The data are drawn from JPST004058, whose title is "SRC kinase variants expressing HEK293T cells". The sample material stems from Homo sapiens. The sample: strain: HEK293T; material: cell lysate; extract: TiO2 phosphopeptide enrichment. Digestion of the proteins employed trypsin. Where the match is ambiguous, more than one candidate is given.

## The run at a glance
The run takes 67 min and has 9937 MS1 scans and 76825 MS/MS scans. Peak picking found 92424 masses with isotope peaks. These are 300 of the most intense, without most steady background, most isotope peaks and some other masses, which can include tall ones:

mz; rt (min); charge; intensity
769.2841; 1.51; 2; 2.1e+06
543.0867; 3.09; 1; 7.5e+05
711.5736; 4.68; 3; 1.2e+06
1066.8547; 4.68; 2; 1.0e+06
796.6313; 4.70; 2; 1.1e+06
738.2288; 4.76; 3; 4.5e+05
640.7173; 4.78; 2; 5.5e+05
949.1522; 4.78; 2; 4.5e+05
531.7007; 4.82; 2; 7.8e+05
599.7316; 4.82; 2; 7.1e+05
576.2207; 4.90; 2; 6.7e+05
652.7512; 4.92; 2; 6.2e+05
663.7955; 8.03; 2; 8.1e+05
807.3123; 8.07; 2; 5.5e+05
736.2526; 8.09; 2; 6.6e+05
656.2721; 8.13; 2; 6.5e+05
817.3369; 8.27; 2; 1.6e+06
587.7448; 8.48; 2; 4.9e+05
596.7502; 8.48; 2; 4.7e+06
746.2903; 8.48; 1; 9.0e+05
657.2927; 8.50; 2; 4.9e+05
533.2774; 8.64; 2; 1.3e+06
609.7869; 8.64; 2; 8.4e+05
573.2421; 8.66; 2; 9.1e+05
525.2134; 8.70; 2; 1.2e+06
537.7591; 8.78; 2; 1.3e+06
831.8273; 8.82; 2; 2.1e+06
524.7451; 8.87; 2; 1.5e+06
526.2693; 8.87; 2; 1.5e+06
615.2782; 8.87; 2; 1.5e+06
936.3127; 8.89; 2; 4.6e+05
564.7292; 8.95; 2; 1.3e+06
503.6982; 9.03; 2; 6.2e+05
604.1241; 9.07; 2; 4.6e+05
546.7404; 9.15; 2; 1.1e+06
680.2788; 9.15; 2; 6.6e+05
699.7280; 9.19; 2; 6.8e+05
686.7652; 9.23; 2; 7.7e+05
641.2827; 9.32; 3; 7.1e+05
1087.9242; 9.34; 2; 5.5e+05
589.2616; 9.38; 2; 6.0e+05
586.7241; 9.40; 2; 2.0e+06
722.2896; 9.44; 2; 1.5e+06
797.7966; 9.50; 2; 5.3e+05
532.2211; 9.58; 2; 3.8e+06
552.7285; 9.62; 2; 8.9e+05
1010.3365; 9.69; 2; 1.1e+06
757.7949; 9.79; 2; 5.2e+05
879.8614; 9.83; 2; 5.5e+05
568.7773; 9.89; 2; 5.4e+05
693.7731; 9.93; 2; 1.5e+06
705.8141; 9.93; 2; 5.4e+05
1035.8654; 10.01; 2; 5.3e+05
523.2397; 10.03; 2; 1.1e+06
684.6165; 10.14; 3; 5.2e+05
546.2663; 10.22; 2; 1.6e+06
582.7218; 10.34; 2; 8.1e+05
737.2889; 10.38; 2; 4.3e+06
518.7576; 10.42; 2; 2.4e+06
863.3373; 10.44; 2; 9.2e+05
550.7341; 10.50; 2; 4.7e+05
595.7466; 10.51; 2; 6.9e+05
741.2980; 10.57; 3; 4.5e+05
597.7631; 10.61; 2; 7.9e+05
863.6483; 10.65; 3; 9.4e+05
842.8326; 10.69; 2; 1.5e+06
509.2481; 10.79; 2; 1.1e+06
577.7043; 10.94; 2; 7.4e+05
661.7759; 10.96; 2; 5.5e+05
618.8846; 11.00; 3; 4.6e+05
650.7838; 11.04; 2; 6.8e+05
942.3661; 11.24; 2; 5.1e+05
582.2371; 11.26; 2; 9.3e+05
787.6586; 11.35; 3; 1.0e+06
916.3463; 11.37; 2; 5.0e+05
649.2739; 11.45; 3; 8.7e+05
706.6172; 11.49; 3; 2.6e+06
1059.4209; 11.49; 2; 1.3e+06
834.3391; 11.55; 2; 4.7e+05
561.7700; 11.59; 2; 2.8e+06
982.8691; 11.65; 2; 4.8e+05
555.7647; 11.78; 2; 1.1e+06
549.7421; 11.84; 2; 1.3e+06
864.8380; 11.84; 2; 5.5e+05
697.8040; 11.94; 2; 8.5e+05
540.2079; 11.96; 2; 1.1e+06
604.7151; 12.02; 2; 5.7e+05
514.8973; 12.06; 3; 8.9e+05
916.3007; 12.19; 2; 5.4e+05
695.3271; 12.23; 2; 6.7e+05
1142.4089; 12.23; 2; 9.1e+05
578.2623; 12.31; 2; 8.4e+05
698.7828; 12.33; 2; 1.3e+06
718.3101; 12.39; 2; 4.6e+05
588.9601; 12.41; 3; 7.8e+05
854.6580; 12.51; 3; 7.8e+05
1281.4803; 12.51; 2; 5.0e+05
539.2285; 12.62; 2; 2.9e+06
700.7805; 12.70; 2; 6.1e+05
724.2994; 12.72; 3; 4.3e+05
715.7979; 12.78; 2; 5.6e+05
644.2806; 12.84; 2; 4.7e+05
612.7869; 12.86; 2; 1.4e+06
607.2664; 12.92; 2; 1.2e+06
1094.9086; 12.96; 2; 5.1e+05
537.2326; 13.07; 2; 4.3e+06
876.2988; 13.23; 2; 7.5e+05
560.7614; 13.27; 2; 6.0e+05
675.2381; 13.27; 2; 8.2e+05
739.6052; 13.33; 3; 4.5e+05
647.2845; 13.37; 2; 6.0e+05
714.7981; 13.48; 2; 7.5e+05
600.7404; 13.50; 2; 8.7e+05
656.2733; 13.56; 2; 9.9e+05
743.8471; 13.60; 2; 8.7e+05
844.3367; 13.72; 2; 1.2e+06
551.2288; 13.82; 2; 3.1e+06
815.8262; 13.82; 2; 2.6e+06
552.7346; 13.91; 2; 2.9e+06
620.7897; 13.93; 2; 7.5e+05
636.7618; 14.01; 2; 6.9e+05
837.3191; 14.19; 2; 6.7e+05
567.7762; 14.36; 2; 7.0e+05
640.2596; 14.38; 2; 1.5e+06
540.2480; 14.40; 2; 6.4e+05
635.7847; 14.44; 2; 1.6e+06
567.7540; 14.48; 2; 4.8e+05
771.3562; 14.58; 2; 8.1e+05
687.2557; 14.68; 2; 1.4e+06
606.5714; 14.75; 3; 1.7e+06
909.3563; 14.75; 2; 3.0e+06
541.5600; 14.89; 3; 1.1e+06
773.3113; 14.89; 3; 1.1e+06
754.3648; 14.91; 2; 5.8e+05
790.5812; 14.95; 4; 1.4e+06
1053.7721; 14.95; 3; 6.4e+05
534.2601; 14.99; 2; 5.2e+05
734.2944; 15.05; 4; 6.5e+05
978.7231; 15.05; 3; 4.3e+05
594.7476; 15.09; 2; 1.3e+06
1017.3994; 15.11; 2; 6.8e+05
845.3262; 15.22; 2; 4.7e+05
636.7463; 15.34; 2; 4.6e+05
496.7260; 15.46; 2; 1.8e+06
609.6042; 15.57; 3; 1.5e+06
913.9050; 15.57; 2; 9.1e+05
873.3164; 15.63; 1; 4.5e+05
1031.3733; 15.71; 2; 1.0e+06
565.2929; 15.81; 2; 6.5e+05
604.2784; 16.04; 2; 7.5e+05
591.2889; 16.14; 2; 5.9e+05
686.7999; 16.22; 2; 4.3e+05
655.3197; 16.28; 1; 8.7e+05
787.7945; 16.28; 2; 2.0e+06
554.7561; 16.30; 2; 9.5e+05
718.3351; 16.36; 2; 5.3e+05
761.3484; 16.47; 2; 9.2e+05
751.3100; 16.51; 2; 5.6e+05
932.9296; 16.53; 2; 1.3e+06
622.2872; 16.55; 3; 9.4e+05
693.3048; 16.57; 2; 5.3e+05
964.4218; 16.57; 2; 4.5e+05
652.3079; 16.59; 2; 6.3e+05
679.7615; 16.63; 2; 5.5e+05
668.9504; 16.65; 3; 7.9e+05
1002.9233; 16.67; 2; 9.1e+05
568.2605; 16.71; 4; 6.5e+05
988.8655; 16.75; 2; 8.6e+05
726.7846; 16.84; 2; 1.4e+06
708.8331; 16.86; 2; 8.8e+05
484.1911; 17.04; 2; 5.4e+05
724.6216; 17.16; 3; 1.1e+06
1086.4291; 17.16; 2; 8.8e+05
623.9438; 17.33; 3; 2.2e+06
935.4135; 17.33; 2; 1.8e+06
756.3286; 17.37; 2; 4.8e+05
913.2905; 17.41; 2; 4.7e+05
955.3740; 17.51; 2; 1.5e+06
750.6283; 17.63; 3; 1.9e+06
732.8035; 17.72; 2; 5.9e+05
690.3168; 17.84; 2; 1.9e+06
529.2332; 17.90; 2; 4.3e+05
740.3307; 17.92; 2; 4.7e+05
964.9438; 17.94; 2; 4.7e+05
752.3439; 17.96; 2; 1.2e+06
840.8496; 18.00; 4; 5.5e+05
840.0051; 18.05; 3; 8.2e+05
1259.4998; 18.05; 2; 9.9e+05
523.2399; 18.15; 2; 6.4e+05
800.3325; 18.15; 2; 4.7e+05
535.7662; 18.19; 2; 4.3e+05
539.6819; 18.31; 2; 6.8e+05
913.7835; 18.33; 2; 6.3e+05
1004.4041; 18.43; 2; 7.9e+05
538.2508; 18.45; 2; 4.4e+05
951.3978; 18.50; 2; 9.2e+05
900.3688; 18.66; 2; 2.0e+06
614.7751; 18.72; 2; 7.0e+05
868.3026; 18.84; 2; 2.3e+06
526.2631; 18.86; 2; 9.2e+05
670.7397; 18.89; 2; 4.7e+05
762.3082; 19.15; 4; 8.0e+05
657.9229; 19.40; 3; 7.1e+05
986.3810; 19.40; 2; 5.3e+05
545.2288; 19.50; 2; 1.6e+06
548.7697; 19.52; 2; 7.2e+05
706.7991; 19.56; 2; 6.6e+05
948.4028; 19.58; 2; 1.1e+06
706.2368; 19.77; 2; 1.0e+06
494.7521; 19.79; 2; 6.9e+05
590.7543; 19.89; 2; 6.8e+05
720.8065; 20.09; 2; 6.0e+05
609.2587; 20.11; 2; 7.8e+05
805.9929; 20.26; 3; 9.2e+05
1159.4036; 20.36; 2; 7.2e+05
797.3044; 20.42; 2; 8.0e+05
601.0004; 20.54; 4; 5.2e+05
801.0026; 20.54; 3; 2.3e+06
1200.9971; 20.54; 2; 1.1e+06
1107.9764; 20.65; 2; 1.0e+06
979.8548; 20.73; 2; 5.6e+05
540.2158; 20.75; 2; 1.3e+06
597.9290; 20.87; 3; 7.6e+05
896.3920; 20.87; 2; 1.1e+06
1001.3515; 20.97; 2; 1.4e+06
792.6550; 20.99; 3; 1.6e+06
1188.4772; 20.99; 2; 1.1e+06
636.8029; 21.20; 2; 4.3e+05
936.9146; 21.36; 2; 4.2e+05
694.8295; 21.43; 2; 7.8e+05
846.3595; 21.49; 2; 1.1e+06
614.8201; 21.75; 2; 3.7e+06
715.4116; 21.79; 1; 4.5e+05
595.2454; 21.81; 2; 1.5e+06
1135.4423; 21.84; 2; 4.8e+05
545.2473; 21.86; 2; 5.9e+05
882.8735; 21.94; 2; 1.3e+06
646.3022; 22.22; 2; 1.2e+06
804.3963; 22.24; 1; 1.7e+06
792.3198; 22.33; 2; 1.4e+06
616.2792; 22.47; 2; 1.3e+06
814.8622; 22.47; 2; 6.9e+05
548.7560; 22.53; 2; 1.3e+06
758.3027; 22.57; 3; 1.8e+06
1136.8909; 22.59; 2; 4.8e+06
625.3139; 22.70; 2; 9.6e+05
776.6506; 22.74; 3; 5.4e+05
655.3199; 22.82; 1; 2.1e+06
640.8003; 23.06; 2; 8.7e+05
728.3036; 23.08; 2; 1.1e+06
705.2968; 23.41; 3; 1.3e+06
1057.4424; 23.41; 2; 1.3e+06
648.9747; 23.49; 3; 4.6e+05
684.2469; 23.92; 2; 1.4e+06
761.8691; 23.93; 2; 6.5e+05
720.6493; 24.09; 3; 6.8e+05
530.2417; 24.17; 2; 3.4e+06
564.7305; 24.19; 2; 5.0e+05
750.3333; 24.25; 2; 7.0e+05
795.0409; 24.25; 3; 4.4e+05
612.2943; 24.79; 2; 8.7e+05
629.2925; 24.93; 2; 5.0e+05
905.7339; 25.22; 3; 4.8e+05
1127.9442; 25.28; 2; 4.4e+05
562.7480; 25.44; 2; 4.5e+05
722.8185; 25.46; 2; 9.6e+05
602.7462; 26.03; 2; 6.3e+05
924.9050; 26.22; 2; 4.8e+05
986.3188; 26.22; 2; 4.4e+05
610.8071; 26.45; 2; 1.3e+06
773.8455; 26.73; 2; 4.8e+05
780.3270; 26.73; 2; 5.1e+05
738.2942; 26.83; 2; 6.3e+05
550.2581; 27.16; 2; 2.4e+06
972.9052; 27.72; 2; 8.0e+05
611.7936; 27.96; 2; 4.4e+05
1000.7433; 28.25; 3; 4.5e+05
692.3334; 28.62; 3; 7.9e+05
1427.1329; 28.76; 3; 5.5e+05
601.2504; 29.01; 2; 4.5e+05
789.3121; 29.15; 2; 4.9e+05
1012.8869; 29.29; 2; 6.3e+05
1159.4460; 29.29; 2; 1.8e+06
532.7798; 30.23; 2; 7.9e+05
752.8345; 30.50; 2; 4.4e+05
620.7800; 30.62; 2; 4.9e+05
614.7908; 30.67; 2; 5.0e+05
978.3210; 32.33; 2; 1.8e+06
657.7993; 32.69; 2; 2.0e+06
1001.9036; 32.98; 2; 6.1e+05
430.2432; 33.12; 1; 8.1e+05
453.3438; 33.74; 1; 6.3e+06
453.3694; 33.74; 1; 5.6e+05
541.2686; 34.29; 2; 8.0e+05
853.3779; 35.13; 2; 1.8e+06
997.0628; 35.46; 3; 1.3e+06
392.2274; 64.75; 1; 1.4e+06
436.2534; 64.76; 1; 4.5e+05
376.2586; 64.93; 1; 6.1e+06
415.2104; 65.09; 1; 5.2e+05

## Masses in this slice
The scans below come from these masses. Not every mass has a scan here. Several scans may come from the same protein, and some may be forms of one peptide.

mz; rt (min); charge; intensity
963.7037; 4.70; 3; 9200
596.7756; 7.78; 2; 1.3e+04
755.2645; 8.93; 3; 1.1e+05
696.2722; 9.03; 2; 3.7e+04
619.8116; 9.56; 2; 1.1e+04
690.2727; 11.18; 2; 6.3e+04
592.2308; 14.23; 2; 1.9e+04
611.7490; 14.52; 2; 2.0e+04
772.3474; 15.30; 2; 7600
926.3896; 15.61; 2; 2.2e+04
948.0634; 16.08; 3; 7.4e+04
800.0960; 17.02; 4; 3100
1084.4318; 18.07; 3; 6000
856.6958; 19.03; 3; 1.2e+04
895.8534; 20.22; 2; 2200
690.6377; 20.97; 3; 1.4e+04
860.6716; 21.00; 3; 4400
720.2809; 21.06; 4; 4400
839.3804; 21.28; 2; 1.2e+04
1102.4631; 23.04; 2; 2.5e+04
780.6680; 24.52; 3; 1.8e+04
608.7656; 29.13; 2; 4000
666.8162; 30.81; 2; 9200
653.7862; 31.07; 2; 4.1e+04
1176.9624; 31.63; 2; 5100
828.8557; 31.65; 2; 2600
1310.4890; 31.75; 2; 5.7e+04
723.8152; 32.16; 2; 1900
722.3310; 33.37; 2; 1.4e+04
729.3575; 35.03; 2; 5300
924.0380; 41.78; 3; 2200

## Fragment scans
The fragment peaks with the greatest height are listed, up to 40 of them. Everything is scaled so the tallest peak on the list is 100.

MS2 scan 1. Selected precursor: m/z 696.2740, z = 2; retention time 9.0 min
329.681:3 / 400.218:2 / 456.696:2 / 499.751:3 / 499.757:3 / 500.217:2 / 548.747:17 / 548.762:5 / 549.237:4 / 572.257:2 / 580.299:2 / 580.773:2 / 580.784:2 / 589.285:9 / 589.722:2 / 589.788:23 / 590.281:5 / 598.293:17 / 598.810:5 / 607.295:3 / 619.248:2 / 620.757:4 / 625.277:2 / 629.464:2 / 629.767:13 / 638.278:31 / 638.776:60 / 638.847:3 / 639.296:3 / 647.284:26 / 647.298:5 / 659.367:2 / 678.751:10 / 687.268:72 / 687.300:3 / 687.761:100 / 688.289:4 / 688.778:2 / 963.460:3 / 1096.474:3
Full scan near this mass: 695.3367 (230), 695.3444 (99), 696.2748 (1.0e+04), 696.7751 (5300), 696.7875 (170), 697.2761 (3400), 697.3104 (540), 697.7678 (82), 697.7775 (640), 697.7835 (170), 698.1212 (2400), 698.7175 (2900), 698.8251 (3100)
Peak identities: y5^2 = 329.681; y7^2 = 456.696; y8^2 = 500.217; y9 = 1096.474; y9^2 = 548.747; y9-98^2 = 499.757; precursor-98^2 = 647.284; precursor-18^2 = 687.268; precursor-17^2 = 687.761
Top candidate: QS(ph)PSSS(ph)PTRER
ID confidence: uncertain
Also possible: QS(ph)PSS(ph)SPTRER (outside chance); QS(ph)PSSSPT(ph)RER (outside chance); QS(ph)PS(ph)SSPTRER (outside chance)
The peaks do not settle the modification site.

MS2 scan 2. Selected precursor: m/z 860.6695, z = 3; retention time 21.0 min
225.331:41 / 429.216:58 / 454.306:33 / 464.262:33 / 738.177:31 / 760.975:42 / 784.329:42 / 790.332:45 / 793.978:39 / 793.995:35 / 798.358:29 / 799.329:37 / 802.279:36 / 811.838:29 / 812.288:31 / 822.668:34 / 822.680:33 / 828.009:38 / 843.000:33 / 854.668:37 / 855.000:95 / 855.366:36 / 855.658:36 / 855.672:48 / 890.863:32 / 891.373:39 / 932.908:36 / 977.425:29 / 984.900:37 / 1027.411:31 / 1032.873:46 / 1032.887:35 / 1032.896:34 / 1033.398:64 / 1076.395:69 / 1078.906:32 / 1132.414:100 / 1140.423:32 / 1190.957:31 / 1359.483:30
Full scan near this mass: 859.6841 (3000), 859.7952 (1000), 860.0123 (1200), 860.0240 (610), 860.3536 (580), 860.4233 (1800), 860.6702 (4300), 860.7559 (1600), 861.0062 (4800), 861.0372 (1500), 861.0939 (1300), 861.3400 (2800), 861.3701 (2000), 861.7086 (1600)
Peak identities: y4 = 454.306; y8^2 = 464.262; y17^2 = 1032.887; y18^2 = 1076.395; y19^2 = 1140.423; b4 = 429.216; y13-17^2 = 790.332; y15-98^2 = 890.863; y18-98^2 = 1027.411; precursor-98^3 = 828.009; precursor-18^3 = 854.668; precursor-17^3 = 855.000
Top candidate: NSVQSGES(ph)DS(ph)DEEEESKEPPIK
ID confidence: uncertain
Also possible: NSVQSGES(ph)DSDEEEES(ph)KEPPIK (outside chance); NSVQSGESDS(ph)DEEEES(ph)KEPPIK (outside chance)
The peaks do not settle the modification site.

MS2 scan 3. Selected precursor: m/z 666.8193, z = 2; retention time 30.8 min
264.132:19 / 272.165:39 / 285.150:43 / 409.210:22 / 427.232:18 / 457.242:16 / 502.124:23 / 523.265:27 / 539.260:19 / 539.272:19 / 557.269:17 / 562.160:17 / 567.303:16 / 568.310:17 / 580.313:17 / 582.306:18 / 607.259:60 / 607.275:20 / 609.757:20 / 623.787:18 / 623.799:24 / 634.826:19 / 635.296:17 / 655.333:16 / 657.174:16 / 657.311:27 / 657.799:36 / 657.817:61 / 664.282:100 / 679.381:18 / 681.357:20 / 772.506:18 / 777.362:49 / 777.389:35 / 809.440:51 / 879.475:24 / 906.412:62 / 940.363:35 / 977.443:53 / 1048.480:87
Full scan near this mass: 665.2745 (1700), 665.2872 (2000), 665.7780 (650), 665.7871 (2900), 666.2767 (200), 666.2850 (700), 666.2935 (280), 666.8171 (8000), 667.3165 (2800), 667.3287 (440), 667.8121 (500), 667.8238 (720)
Peak identities: y5 = 607.259; y6 = 664.282; y7 = 777.362; y8 = 906.412; y9 = 977.443; y10 = 1048.480; b3 = 285.150; b5 = 427.232; y7-98 = 679.381; y9-98 = 879.475; precursor-18^2 = 657.817
Top candidate: NGLAAELGPAS(ph)PR
ID confidence: secure
Also possible: -

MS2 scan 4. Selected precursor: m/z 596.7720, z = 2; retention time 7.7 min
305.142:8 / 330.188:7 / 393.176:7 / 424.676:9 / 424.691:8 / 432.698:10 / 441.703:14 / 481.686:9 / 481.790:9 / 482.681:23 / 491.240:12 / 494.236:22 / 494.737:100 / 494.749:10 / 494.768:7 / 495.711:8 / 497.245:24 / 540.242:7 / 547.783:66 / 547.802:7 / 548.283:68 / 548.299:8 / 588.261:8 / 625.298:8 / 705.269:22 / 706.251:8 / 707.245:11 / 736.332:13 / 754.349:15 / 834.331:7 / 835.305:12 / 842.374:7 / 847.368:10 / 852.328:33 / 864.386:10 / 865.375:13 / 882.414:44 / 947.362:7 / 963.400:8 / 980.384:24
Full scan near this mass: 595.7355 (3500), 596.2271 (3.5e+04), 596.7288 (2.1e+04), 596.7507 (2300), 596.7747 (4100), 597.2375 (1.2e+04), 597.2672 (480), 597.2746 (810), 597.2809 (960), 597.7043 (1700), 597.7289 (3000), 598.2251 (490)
Peak identities: y3 = 393.176; y5 = 707.245; y6 = 835.305; y7 = 963.400; y5-98^2 = 305.142
Top candidate: NLKQFS(ph)DMK via the M+2 peak
ID confidence: favoured
Also possible: -

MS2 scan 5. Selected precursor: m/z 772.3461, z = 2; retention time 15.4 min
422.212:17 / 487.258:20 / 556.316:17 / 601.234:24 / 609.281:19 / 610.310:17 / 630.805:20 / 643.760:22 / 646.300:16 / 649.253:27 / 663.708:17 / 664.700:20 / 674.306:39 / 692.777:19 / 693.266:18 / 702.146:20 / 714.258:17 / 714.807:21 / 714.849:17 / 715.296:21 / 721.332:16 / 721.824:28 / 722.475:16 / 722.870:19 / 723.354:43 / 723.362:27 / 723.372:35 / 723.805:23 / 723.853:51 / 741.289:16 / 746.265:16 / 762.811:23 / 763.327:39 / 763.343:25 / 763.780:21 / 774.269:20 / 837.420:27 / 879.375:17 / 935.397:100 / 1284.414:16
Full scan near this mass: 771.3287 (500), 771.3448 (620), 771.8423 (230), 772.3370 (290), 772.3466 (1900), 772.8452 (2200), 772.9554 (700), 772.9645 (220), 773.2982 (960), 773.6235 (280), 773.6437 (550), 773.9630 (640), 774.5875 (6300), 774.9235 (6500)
Peak identities: y4 = 487.258; y6 = 741.289; y8 = 935.397; y12^2 = 721.824; b5 = 609.281; y8-98 = 837.420; precursor-98^2 = 723.354; precursor-18^2 = 763.343
Top candidate: TSEYKPPSS(ph)PSQR
ID confidence: favoured
Also possible: TSEYKPPS(ph)SPSQR (outside chance)
The peaks do not settle the modification site.

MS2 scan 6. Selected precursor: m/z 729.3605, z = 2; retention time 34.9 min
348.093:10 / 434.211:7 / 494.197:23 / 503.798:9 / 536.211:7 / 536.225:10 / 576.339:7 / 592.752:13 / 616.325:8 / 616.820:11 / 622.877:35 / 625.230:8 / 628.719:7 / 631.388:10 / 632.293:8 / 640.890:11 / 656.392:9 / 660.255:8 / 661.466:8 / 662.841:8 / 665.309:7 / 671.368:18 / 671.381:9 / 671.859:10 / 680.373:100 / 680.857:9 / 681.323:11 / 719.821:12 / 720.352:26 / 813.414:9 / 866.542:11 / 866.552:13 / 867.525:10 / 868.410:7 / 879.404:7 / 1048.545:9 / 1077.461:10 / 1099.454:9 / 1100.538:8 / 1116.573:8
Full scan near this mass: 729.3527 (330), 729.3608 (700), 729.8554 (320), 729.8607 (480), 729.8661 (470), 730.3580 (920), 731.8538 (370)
Peak identities: y11^2 = 665.309; b4 = 494.197; b9 = 1099.454; y6-98 = 656.392; y8-98 = 866.542; y11-98^2 = 616.325; precursor-98^2 = 680.373; precursor-18^2 = 720.352
Top candidate: KPST(ph)PLS(ph)EVIVK
ID confidence: uncertain
Also possible: KPS(ph)TPLS(ph)EVIVK (uncertain)
The peaks do not settle the modification site.

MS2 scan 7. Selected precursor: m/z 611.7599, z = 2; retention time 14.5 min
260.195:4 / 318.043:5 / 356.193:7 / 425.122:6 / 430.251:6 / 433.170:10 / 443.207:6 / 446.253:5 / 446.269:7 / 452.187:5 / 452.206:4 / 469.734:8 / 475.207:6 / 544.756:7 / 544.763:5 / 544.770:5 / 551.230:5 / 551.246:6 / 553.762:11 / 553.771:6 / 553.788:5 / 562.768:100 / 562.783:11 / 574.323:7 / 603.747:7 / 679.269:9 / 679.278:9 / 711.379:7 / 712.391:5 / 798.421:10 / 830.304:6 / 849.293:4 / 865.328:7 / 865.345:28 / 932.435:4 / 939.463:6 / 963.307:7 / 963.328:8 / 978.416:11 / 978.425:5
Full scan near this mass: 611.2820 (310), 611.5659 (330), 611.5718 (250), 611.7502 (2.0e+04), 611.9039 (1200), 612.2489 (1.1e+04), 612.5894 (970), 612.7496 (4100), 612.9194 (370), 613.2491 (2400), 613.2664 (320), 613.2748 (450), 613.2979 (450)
Peak identities: y2 = 260.195; b4 = 452.187; b7 = 849.293; b8 = 963.328; b8-98 = 865.345; b8-98^2 = 433.170; b9-98 = 978.425; precursor-98^2 = 562.768
Top candidate: S(ph)KVGS(ph)TENIK
ID confidence: favoured
Also possible: S(ph)KVGST(ph)ENIK (outside chance)
The peaks do not settle the modification site.

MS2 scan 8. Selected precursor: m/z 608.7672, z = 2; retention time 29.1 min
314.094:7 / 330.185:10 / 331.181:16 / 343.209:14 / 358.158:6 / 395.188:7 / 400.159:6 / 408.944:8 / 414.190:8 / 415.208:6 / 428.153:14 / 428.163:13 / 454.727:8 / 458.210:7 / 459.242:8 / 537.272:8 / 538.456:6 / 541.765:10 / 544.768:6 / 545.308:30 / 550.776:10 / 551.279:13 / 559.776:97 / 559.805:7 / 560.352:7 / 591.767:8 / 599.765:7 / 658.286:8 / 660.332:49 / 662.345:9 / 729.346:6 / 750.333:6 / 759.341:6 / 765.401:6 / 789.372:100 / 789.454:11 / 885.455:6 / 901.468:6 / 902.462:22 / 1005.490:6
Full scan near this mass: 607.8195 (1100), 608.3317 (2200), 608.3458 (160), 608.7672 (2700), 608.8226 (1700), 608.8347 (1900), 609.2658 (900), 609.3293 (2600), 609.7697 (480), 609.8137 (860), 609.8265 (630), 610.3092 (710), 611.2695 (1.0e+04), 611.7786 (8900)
Peak identities: y3 = 343.209; y5 = 545.308; y6 = 660.332; y7 = 789.372; y7^2 = 395.188; y8 = 902.462; b3 = 428.163; b3-98 = 330.185; a3 = 400.159; precursor-98^2 = 559.776; precursor-18^2 = 599.765
Top candidate: S(ph)FLEDTTPAR
ID confidence: secure
Also possible: -

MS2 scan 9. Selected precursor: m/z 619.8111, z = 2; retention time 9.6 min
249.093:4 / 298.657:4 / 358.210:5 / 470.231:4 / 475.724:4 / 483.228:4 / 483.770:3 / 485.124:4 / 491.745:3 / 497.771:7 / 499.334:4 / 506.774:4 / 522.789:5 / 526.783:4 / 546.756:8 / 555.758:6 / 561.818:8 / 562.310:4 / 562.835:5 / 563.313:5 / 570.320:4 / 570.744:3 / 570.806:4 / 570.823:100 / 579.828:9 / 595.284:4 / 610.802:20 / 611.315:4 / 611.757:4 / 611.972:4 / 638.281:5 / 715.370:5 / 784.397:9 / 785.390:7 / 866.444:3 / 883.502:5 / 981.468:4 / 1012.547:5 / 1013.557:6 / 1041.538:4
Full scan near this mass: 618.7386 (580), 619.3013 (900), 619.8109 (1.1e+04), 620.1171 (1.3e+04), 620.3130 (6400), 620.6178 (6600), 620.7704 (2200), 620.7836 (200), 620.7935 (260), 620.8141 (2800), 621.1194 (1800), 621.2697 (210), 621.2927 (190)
Peak identities: y5 = 595.284; y8 = 981.468; y9^2 = 555.758; b6 = 715.370; b9^2 = 546.756; y8-98 = 883.502; y9-98 = 1012.547; y9-98^2 = 506.774; b7-98 = 784.397; b9-98^2 = 497.771; precursor-98^2 = 570.823; precursor-18^2 = 610.802; y9-98+i = 1013.557
Top candidate: KETERAS(ph)PIK
ID confidence: secure
Also possible: -

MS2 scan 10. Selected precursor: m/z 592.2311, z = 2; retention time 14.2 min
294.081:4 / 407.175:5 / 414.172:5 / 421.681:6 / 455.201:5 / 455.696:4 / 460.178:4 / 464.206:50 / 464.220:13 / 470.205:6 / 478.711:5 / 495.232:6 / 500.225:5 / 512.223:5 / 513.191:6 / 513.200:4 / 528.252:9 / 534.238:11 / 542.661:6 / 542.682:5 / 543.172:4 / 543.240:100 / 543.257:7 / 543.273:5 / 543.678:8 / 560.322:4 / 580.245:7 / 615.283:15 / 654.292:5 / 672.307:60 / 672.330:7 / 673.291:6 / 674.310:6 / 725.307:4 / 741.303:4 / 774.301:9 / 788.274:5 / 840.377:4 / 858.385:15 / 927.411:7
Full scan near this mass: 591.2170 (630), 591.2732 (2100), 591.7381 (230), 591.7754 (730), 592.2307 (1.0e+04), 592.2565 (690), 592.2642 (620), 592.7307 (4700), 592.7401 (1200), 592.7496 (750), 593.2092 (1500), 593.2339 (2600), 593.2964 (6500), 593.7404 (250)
Peak identities: y4 = 528.252; y5 = 615.283; y6 = 672.307; y7 = 858.385; y8^2 = 513.191; y6-18 = 654.292; y7-18 = 840.377; y8-98 = 927.411; y8-98^2 = 464.206; b8-98 = 774.301; precursor-98^2 = 543.240
Top candidate: SAS(ph)WGSTDHR
ID confidence: secure
Also possible: -

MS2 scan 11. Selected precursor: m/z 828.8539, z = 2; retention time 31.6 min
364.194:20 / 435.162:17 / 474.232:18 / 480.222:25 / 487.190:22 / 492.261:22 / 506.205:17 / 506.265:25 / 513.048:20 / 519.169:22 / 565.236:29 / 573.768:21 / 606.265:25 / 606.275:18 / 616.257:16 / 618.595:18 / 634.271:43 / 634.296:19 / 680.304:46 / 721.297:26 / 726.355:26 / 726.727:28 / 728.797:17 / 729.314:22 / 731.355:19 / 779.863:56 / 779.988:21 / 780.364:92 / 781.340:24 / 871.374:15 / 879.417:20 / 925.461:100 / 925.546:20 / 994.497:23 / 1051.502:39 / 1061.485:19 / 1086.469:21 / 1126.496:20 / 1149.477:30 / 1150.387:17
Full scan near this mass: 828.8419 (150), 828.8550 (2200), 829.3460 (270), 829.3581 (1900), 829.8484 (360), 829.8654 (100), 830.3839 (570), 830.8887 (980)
Peak identities: y6 = 634.296; y7 = 731.355; y9 = 925.461; y11 = 1149.477; y13^2 = 728.797; b5 = 565.236; y10-98 = 994.497; y11-98 = 1051.502; y12-98^2 = 606.275; b6-98 = 634.271; precursor-98^2 = 779.863; precursor-98^2+i = 780.364
Top candidate: SLFC(cam)GS(ph)PPPEAASEK
ID confidence: secure
Also possible: -

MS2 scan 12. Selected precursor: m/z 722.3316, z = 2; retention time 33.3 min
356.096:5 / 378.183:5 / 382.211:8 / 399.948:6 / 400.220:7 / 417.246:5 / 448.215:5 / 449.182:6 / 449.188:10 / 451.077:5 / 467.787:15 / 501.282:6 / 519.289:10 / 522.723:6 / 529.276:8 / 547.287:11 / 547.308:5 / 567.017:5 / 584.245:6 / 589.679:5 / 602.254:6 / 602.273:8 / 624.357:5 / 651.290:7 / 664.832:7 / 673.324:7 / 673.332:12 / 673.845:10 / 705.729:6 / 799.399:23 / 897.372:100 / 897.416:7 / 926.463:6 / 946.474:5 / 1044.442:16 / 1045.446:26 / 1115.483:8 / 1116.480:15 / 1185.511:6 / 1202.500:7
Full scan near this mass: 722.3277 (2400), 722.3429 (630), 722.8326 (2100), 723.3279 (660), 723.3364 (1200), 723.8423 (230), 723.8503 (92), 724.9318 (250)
Peak identities: y3 = 417.246; y4 = 584.245; y7 = 897.372; y7^2 = 449.188; y8 = 1044.442; y8^2 = 522.723; y9 = 1115.483; y10 = 1202.500; y11^2 = 651.290; b5 = 400.220; b6 = 547.287; y7-98 = 799.399; y8-98 = 946.474; b5-18 = 382.211; b6-18 = 529.276; a6 = 519.289; precursor-98^2 = 673.332
Top candidate: AAVSAFPTDS(ph)LER
ID confidence: probable
Also possible: -

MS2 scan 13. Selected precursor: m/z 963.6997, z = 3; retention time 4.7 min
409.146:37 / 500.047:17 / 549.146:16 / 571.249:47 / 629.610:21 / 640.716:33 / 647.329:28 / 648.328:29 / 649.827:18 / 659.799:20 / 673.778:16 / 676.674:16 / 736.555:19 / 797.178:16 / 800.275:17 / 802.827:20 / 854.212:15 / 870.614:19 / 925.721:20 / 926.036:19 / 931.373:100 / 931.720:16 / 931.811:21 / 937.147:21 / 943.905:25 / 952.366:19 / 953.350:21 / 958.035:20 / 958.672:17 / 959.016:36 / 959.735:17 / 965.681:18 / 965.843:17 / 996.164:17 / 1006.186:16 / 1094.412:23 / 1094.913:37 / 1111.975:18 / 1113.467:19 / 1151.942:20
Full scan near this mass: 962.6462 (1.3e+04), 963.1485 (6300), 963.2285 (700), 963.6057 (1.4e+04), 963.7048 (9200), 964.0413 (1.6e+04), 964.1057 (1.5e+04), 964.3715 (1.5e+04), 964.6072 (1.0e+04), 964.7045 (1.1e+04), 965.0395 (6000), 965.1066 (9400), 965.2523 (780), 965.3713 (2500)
Peak identities: y22^2 = 1094.412; precursor-17^3 = 958.035; y22^2+i = 1094.913
Top candidate: GSGGGQGSNGQGSSSHSSGGNQC(cam)S(ph)GEGQGSR
ID confidence: outside chance
Also possible: GSGGGQGSNGQGSSSHSSGGNQC(cam)SGEGQGS(ph)R (outside chance)
The peaks do not settle the modification site.

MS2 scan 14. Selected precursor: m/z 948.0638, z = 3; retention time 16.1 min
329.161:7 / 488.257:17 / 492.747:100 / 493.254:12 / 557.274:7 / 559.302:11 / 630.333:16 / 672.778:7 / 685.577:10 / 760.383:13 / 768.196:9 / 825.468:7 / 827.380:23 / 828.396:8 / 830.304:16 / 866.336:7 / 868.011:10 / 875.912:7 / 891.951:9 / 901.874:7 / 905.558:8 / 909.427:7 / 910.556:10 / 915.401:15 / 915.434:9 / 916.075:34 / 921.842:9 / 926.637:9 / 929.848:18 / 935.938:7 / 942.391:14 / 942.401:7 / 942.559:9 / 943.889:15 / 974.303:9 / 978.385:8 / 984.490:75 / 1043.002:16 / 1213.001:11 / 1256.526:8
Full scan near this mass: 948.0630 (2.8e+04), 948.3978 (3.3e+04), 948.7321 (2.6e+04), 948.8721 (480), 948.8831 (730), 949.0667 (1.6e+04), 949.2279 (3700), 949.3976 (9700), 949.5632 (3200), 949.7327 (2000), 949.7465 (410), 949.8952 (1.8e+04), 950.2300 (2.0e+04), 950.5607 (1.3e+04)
Peak identities: y5 = 488.257; y6 = 559.302; y7 = 630.333; y10 = 984.490; y10^2 = 492.747; y11^2 = 557.274; y16^2 = 827.380; b9 = 974.303; b17^2 = 929.848; b18^2 = 978.385; precursor-98^3 = 915.401; precursor-17^3 = 942.391
Top candidate: TTES(ph)GSDSESKPDQEAEPQEAAGAQGR
ID confidence: outside chance
Also possible: TTESGS(ph)DSESKPDQEAEPQEAAGAQGR (outside chance); TTESGSDS(ph)ESKPDQEAEPQEAAGAQGR (outside chance); T(ph)TESGSDSESKPDQEAEPQEAAGAQGR (outside chance)
The peaks do not settle the modification site.

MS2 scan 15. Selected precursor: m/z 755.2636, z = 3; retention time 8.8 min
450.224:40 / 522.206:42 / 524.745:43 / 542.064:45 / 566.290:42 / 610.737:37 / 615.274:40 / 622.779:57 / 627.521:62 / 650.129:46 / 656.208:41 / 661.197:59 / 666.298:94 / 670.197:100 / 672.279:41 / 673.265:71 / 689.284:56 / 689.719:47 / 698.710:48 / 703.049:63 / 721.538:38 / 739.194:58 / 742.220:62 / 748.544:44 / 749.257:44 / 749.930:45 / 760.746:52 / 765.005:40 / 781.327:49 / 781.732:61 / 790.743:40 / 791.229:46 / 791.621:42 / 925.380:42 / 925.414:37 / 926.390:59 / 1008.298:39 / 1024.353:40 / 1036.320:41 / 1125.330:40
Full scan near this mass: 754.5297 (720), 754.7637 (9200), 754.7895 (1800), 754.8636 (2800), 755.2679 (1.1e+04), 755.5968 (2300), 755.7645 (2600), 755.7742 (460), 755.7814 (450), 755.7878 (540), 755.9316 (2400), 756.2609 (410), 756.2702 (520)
Peak identities: y4 = 450.224; y6 = 666.298; y7 = 781.327; y9 = 925.380; b9 = 1008.298; b12^2 = 670.197; b13^2 = 698.710; b14^2 = 742.220; b12-18^2 = 661.197; b13-18^2 = 689.719; b15-18^2 = 790.743; b20-18^2 = 1036.320; precursor-18^3 = 749.257
Top candidate: AEGHS(ph)DDESDSEGSDSESTSR
ID confidence: uncertain
Also possible: AEGHSDDES(ph)DSEGSDSESTSR (outside chance); AEGHSDDESDS(ph)EGSDSESTSR (outside chance)
The peaks do not settle the modification site.

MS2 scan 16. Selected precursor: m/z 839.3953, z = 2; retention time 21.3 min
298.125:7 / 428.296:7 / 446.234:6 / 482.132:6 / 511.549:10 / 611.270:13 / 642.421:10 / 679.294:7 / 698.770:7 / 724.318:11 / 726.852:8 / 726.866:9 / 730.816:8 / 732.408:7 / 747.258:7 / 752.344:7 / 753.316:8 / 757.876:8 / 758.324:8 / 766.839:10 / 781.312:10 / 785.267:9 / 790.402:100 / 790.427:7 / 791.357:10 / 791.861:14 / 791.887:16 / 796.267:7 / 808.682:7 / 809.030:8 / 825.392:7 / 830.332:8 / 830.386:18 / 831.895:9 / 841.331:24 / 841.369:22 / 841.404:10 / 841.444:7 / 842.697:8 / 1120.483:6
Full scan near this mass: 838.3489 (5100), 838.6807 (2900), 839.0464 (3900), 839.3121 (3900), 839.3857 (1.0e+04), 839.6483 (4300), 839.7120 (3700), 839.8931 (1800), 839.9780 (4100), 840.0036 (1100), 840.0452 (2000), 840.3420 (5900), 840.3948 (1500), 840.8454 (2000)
Peak identities: y6 = 642.421; y13-18^2 = 752.344; b11-98^2 = 611.270; precursor-98^2 = 790.402; precursor-18^2 = 830.386
Top candidate: RRTNS(ph)SSS(ph)SPVVLK
ID confidence: outside chance
Also possible: RRTNSS(ph)SS(ph)SPVVLK (outside chance); RRTNSSS(ph)S(ph)SPVVLK (outside chance); RRTNS(ph)SS(ph)SSPVVLK (outside chance)
The peaks do not settle the modification site.

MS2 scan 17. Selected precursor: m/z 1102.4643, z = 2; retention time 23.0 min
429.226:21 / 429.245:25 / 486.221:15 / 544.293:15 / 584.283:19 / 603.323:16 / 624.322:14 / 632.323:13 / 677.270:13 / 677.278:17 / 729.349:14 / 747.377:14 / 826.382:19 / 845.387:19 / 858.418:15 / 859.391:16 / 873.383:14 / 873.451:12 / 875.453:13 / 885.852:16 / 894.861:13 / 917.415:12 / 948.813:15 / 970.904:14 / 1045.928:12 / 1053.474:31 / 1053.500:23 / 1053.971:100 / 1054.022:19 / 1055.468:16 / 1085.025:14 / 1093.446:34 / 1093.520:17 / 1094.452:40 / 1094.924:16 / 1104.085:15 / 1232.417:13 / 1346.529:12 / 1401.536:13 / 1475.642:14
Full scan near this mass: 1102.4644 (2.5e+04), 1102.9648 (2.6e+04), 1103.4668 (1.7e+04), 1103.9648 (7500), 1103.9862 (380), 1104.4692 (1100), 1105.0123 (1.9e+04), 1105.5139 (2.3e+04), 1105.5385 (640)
Peak identities: y4 = 429.245; y7 = 729.349; y21^2 = 1045.928; b14 = 1346.529; y18-98^2 = 845.387; y18-17^2 = 885.852; b10-98 = 873.383; precursor-98^2 = 1053.474; precursor-18^2 = 1093.446
Top candidate: LSSEVSGSGS(ph)GNFGEEGNPQGK
ID confidence: uncertain
Also possible: LSSEVSGS(ph)GSGNFGEEGNPQGK (outside chance); LSSEVS(ph)GSGSGNFGEEGNPQGK (outside chance); LSS(ph)EVSGSGSGNFGEEGNPQGK (outside chance)
The peaks do not settle the modification site.

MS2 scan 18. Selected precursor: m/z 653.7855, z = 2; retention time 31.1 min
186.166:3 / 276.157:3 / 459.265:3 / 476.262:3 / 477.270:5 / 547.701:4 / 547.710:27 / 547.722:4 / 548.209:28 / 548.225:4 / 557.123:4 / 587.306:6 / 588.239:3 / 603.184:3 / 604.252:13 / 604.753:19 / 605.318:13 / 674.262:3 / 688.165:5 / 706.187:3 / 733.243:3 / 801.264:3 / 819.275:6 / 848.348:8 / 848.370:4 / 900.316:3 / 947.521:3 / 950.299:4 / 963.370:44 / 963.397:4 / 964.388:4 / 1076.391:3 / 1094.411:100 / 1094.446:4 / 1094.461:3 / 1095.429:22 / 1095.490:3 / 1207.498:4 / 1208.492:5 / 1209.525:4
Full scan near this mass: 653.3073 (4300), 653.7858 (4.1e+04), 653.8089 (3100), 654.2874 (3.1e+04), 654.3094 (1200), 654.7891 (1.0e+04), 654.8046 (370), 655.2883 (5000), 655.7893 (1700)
Peak identities: y2 = 276.157; y5 = 605.318; y6 = 848.348; y7 = 963.370; y8 = 1094.411; y8^2 = 547.710; y9 = 1207.498; y9^2 = 604.252; y5-18 = 587.306; y8-18 = 1076.391; b7-18 = 900.316; y8^2+i = 548.209; y9^2+i = 604.753; y9+i = 1208.492
Top candidate: VIMDY(ph)ESLEK
ID confidence: secure
Also possible: -

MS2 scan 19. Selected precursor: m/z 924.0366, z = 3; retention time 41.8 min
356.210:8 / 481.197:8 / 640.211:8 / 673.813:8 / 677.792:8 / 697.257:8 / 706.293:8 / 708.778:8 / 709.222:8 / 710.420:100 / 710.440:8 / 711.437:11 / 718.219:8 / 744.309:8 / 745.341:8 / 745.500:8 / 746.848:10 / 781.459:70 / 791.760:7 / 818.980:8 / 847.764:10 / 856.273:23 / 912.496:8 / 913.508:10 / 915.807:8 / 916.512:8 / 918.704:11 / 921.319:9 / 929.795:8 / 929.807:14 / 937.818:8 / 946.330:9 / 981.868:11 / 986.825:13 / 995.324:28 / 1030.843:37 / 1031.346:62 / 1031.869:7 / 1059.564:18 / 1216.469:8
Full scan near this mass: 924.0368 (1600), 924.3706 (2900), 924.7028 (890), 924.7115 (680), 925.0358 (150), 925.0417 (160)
Peak identities: y8 = 710.420; y9 = 781.459; y10 = 912.496; y11 = 1059.564; b14^2 = 856.273; b15^2 = 929.807; b16^2 = 995.324; b17^2 = 1030.843; b14-17^2 = 847.764; b16-17^2 = 986.825; int MFMA = 481.197; b17^2+i = 1031.346
Top candidate: EDDSKDNDSESDY(ph)MFMAPGAGAIPK
ID confidence: uncertain
Also possible: EDDS(ph)KDNDSESDYMFMAPGAGAIPK (outside chance)
The peaks do not settle the modification site.

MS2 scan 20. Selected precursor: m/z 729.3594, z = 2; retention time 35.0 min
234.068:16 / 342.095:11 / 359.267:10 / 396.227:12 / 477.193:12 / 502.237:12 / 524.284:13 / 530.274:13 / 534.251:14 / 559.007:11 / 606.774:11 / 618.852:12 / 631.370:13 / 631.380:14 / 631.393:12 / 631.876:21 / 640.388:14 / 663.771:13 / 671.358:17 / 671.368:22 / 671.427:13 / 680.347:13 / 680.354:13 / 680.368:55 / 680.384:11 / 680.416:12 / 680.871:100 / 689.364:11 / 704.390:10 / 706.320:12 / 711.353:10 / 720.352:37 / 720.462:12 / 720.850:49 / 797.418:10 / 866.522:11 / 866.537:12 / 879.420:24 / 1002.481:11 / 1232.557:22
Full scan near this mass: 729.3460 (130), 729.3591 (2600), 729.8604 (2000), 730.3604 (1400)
Peak identities: y3 = 359.267; y10 = 1232.557; b10^2 = 606.774; y8-98 = 866.537; y9-98^2 = 524.284; b4-98 = 396.227; precursor-98^2 = 680.368; precursor-18^2 = 720.352; precursor-17^2 = 720.850
Top candidate: KPST(ph)PLS(ph)EVIVK
ID confidence: uncertain
Also possible: KPS(ph)TPLS(ph)EVIVK (outside chance)
The peaks do not settle the modification site.

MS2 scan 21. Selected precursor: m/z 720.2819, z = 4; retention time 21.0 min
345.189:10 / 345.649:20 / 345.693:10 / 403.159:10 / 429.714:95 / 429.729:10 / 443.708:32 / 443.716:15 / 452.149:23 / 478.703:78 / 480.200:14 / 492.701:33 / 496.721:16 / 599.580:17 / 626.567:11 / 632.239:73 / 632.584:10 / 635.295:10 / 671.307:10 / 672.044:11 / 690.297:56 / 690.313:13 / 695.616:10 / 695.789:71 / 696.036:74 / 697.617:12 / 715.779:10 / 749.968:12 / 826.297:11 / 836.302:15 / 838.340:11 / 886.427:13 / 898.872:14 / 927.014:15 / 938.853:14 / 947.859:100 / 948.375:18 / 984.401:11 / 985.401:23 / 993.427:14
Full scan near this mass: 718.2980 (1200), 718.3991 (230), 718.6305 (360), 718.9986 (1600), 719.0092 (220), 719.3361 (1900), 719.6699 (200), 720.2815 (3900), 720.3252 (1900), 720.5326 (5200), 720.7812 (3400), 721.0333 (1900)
Peak identities: y5 = 635.295; y8^2 = 496.721; y15^2 = 947.859; y15^3 = 632.239; y17^3 = 697.617; y22^3 = 927.014; b8 = 984.401; b8^2 = 492.701; y13-18^2 = 826.297; y15-98^2 = 898.872; y15-18^2 = 938.853; b6-98 = 690.297; b6-98^2 = 345.649; b8-98 = 886.427; b8-98^2 = 443.716; precursor-98^4 = 695.789; precursor-18^4 = 715.779; precursor-98^4+i = 696.036
Top candidate: VTRS(ph)PS(ph)PVPQEEHS(ph)DPEMTEEEK
ID confidence: uncertain
Also possible: -

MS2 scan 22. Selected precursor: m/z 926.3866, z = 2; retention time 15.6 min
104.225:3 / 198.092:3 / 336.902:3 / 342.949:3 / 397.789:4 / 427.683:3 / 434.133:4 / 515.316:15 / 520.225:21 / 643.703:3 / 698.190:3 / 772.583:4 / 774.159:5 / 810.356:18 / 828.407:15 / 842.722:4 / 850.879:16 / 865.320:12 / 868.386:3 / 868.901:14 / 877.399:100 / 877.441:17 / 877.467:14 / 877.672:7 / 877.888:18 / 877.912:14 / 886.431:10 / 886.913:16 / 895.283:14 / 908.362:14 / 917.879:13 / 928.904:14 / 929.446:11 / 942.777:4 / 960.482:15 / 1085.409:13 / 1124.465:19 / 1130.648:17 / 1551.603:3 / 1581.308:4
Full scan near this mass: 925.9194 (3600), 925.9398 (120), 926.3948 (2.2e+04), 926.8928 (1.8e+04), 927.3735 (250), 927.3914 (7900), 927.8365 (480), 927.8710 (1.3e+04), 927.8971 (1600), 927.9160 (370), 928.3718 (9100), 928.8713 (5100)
Peak identities: y8 = 886.431; y10 = 1124.465; b7 = 895.283; precursor-98^2 = 877.399; precursor-17^2 = 917.879
Top candidate: INSAVY(ph)S(ph)ADESLSAHK
ID confidence: outside chance
Also possible: INS(ph)AVYS(ph)ADESLSAHK (outside chance); INSAVY(ph)SADESLS(ph)AHK (outside chance)
The peaks do not settle the modification site.

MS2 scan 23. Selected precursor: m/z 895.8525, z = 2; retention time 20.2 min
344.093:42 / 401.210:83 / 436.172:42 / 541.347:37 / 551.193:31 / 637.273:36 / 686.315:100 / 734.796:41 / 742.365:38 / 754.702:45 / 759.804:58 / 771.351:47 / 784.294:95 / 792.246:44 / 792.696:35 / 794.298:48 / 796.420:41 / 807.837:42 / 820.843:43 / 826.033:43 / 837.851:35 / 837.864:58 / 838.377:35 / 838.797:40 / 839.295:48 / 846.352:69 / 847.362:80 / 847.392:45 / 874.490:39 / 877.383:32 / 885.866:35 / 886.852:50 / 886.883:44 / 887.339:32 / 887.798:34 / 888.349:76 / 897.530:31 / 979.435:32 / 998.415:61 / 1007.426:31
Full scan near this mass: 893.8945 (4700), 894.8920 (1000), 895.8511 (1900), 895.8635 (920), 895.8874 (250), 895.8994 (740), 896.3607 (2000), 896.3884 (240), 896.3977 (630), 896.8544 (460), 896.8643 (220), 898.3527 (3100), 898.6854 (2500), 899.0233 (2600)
Peak identities: y3 = 401.210; y6 = 784.294; y8 = 998.415; b3 = 436.172; b4 = 551.193; b8 = 1007.426; y6-98 = 686.315; a8 = 979.435; precursor-18^2 = 886.852; precursor-17^2 = 887.339
Top candidate: FC(cam)QDNQTISS(ph)EPER
ID confidence: uncertain
Also possible: FC(cam)QDNQTIS(ph)SEPER (outside chance)
The peaks do not settle the modification site.

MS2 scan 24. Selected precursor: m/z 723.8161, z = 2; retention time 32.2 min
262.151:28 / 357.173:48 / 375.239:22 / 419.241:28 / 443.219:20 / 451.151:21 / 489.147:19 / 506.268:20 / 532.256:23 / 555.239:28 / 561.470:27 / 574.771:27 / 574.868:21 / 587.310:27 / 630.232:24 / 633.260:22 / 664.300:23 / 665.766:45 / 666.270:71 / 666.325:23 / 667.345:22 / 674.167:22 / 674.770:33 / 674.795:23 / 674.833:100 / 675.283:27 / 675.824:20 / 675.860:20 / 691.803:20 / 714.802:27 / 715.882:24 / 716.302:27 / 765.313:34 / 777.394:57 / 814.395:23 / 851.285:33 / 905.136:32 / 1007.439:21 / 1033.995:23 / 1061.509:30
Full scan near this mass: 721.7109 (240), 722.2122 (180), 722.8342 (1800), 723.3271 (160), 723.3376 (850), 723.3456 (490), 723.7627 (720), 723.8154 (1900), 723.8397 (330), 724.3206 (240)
Peak identities: y2 = 262.151; y3 = 375.239; y5 = 664.300; y6 = 777.394; y9-98 = 1061.509; y10-98^2 = 574.771; b4-98 = 357.173; b7-18 = 765.313; b8-98 = 814.395; precursor-98^2 = 674.833; precursor-18^2 = 714.802
Top candidate: SLSS(ph)SQLEC(cam)LSR
ID confidence: uncertain
Also possible: SLSSS(ph)QLEC(cam)LSR (outside chance); SLS(ph)SSQLEC(cam)LSR (outside chance)
The peaks do not settle the modification site.

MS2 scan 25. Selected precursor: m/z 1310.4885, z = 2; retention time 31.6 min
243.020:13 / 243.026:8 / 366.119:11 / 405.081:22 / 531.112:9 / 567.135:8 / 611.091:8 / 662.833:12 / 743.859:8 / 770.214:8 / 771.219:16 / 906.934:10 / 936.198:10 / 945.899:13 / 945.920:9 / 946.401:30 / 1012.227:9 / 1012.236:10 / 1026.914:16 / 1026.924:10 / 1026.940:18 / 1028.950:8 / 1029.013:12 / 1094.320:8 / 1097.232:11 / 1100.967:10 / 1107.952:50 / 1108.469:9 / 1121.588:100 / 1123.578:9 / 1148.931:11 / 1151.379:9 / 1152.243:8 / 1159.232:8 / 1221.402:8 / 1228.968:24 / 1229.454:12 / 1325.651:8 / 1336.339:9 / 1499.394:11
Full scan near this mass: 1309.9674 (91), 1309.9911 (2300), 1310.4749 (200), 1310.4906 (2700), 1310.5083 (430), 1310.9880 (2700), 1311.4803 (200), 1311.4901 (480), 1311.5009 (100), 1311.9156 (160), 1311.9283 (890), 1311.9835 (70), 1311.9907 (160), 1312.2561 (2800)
Peak identities: no ion series assigned
Top candidate: no reliable match

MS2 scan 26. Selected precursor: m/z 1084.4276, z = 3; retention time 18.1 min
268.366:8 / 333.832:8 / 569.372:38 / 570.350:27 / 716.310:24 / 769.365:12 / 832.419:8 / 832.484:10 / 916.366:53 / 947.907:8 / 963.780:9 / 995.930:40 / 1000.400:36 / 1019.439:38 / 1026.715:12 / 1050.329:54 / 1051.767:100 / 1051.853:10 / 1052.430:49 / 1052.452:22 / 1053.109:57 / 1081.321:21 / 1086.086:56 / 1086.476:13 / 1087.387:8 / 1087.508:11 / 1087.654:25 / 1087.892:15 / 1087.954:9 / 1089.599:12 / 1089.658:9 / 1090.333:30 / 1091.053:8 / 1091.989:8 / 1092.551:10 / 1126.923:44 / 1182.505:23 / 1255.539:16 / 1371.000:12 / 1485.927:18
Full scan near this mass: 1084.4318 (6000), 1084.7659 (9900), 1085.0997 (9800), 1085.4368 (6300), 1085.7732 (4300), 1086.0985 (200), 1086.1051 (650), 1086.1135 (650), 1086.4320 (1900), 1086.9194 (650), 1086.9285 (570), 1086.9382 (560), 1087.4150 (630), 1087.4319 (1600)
Peak identities: no ion series assigned
Top candidate: no confident match

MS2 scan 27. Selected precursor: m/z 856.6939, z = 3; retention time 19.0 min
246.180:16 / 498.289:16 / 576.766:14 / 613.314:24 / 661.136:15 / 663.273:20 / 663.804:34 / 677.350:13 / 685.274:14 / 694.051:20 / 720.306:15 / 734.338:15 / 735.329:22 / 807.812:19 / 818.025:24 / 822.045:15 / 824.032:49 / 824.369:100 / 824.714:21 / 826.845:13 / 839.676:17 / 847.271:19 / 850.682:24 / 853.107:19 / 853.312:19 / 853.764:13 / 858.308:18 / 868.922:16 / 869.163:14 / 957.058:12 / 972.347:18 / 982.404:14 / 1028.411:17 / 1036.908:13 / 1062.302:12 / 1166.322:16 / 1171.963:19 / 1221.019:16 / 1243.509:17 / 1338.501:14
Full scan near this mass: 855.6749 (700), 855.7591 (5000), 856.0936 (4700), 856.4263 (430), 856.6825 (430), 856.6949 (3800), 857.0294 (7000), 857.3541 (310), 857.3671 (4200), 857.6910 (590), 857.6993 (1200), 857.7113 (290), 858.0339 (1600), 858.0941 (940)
Peak identities: y2 = 246.180; y8 = 1028.411; y10 = 1243.509; y16^2 = 972.347; y20^2 = 1171.963; b12^2 = 663.273; b13^2 = 720.306; b17^2 = 982.404; precursor-98^3 = 824.032; precursor-18^3 = 850.682; precursor-98^3+i = 824.369
Top candidate: KPDGVKES(ph)TESSNTT(ph)IEDEDVK
ID confidence: outside chance
Also possible: KPDGVKESTES(ph)SNTT(ph)IEDEDVK (outside chance); KPDGVKESTESS(ph)NTT(ph)IEDEDVK (outside chance); KPDGVKEST(ph)ESSNTT(ph)IEDEDVK (outside chance)
The peaks do not settle the modification site.

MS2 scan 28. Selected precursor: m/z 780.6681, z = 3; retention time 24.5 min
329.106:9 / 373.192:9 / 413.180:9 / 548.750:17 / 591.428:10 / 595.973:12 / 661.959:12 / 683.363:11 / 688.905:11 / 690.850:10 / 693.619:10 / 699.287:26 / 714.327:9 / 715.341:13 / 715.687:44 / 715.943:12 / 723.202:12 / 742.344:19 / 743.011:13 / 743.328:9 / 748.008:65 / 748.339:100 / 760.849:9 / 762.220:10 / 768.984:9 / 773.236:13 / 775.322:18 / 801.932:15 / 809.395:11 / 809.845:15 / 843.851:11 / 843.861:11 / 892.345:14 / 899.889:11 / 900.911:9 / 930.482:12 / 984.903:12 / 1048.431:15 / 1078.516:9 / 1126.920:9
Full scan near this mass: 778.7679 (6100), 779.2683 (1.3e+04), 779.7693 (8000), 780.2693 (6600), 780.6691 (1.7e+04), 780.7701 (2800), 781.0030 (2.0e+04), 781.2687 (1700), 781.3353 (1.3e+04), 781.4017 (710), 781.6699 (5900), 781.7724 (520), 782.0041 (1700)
Peak identities: y6^2 = 413.180; y9^2 = 548.750; y14^2 = 892.345; y17^2 = 1048.431; b3 = 373.192; y15-98^2 = 899.889; precursor-98^3 = 748.008; precursor-98^3+i = 748.339
Top candidate: MLQAIS(ph)PKQS(ph)PSSS(ph)PTRER
ID confidence: uncertain
Also possible: MLQAIS(ph)PKQS(ph)PSS(ph)SPTRER (outside chance); MLQAIS(ph)PKQS(ph)PS(ph)SSPTRER (outside chance); MLQAIS(ph)PKQS(ph)PSSSPT(ph)RER (outside chance)
The peaks do not settle the modification site.

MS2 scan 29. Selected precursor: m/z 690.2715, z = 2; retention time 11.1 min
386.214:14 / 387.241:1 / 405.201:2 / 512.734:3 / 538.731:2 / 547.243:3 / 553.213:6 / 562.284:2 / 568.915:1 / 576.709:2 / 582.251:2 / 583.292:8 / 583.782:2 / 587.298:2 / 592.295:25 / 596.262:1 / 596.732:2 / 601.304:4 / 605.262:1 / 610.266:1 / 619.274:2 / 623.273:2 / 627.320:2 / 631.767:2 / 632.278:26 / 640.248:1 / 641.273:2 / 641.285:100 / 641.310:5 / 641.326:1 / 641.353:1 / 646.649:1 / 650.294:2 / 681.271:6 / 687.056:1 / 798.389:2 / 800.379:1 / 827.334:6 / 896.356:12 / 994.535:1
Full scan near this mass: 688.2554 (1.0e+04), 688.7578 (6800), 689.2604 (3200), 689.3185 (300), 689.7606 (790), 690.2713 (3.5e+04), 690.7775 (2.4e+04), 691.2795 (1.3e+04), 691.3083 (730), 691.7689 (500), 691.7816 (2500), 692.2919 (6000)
Peak identities: y4 = 386.214; y5 = 553.213; y9^2 = 512.734; b7 = 827.334; y10-98^2 = 547.243; b8-98 = 896.356; precursor-98^2 = 641.285; precursor-18^2 = 681.271
Top candidate: TSS(ph)SERVS(ph)PGGR
ID confidence: favoured
Also possible: TS(ph)SSERVS(ph)PGGR (outside chance); T(ph)SSSERVS(ph)PGGR (outside chance); TSSS(ph)ERVS(ph)PGGR (outside chance)
The peaks do not settle the modification site.

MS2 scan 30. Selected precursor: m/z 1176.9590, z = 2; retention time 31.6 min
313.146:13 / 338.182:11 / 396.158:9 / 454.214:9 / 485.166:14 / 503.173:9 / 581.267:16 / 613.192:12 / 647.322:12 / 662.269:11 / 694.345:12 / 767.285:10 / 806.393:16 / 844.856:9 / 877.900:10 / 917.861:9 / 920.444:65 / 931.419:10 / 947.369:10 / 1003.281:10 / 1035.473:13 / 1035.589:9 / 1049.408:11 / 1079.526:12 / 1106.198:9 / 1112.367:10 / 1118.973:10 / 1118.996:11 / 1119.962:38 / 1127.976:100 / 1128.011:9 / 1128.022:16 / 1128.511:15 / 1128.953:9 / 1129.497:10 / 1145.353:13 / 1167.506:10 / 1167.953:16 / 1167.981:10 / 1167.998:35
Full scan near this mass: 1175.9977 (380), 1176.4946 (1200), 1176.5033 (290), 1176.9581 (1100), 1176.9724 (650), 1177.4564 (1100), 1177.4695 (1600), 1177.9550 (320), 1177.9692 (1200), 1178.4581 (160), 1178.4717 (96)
Peak identities: y2 = 338.182; y4 = 581.267; y5 = 694.345; y7 = 920.444; y8 = 1035.473; b5 = 503.173; b5-18 = 485.166; precursor-98^2 = 1127.976; precursor-18^2 = 1167.953
Top candidate: ENSGDYIS(ph)ENEDPELQDYR
ID confidence: uncertain
Also possible: ENSGDY(ph)ISENEDPELQDYR (uncertain)
The peaks do not settle the modification site.

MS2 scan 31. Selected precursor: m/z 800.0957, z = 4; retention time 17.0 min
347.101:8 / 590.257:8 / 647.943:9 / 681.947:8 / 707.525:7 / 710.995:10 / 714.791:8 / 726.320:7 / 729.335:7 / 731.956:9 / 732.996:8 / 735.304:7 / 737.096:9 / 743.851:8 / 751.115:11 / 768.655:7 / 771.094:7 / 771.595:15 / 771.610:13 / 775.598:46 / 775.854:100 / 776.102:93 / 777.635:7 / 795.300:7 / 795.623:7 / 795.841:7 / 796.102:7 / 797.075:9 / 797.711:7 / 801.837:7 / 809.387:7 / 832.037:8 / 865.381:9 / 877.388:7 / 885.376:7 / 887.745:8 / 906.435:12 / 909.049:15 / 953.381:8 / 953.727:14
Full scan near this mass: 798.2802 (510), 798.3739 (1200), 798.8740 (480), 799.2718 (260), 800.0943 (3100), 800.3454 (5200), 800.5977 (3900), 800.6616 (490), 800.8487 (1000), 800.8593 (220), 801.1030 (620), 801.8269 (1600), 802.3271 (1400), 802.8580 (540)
Peak identities: y7 = 809.387; y8 = 906.435; y17^3 = 590.257; y20^3 = 710.995; precursor-98^4 = 775.598; precursor-17^4 = 795.841; precursor-98^4+i = 775.854; precursor-98^4+2i = 776.102
Top candidate: DAAS(ph)KPSGEGSFSKPGDGGS(ph)PSKPSDHEPPK
ID confidence: outside chance
Also possible: DAASKPS(ph)GEGSFSKPGDGGS(ph)PSKPSDHEPPK (outside chance); DAAS(ph)KPSGEGSFSKPGDGGSPS(ph)KPSDHEPPK (outside chance); DAASKPSGEGSFS(ph)KPGDGGS(ph)PSKPSDHEPPK (outside chance)
The peaks do not settle the modification site.

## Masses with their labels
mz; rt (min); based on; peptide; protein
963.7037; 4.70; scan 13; GSGGGQGSNGQGSSSHSSGGNQC(cam)S(ph)GEGQGSR (only a guess); IRS4, if the peptide is right
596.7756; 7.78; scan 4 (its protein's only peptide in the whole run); NLKQFS(ph)DMK via the M+2 peak (uncertain); CCDC168, if the peptide is right (rests on one peptide)
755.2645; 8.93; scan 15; AEGHS(ph)DDESDSEGSDSESTSR (site uncertain); STK26
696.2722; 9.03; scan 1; QS(ph)PSSS(ph)PTRER (site uncertain); PCYT1A
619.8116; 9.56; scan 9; KETERAS(ph)PIK; MAP4
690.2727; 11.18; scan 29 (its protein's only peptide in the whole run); TSS(ph)SERVS(ph)PGGR (site uncertain); EML1 (rests on one peptide)
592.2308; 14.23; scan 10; SAS(ph)WGSTDHR; FAM117A
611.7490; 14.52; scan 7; S(ph)KVGS(ph)TENIK (site uncertain); MAP4
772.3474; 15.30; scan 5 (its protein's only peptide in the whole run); TSEYKPPSS(ph)PSQR (site uncertain); KIF26B (rests on one peptide)
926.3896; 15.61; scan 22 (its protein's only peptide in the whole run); INSAVY(ph)S(ph)ADESLSAHK (only a guess); PRDM4, if the peptide is right (rests on one peptide)
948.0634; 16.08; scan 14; TTES(ph)GSDSESKPDQEAEPQEAAGAQGR (only a guess); EPB41L3, if the peptide is right
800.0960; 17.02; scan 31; DAAS(ph)KPSGEGSFSKPGDGGS(ph)PSKPSDHEPPK (only a guess); IRS4, if the peptide is right
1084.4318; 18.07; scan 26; unknown; -
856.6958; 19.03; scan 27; KPDGVKES(ph)TESSNTT(ph)IEDEDVK (only a guess); CAMK2D, if the peptide is right
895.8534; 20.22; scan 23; FC(cam)QDNQTISS(ph)EPER (site uncertain); AKAP9
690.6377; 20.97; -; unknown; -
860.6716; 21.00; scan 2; NSVQSGES(ph)DS(ph)DEEEESKEPPIK (site uncertain); MYCBP2
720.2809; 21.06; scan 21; VTRS(ph)PS(ph)PVPQEEHS(ph)DPEMTEEEK (only a guess); PNISR, if the peptide is right
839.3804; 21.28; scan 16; RRTNS(ph)SSS(ph)SPVVLK (only a guess); EMSY, if the peptide is right
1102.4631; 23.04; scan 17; LSSEVSGSGS(ph)GNFGEEGNPQGK (site uncertain); IRS4
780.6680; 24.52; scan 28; MLQAIS(ph)PKQS(ph)PSSS(ph)PTRER (only a guess); PCYT1A, if the peptide is right
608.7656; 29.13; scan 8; S(ph)FLEDTTPAR; RABL6
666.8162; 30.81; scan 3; NGLAAELGPAS(ph)PR; SGPP1
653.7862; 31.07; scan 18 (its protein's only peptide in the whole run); VIMDY(ph)ESLEK; PNP (rests on one peptide)
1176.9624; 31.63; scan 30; ENSGDYIS(ph)ENEDPELQDYR (site uncertain); AKAP9
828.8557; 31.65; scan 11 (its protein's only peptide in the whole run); SLFC(cam)GS(ph)PPPEAASEK; CLCN2 (rests on one peptide)
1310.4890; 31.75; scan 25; unknown; -
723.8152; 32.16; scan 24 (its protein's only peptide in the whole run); SLSS(ph)SQLEC(cam)LSR (site uncertain); ZDHHC23 (rests on one peptide)
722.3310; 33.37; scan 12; AAVSAFPTDS(ph)LER; IRS4
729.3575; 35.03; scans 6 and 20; KPST(ph)PLS(ph)EVIVK (site uncertain); TOPBP1
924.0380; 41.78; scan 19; EDDSKDNDSESDY(ph)MFMAPGAGAIPK (only a guess); IRS4, if the peptide is right

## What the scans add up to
- Scans 7 and 9: 2 peptides of Microtubule-associated protein 4 (MAP4, P27816). These scans cover residues 352-361 and 937-946 of its 1152 residues.
- Scans 12 and 17: 2 peptides of Insulin receptor substrate 4 (IRS4, O14654). These scans cover residues 456-477 and 1098-1110 of its 1257 residues. Scans 13, 19 and 31 may belong here too.
- Scans 23 and 30: 2 peptides of A-kinase anchor protein 9 (AKAP9, Q99996). These scans cover residues 1228-1246 and 2570-2583 of its 3907 residues.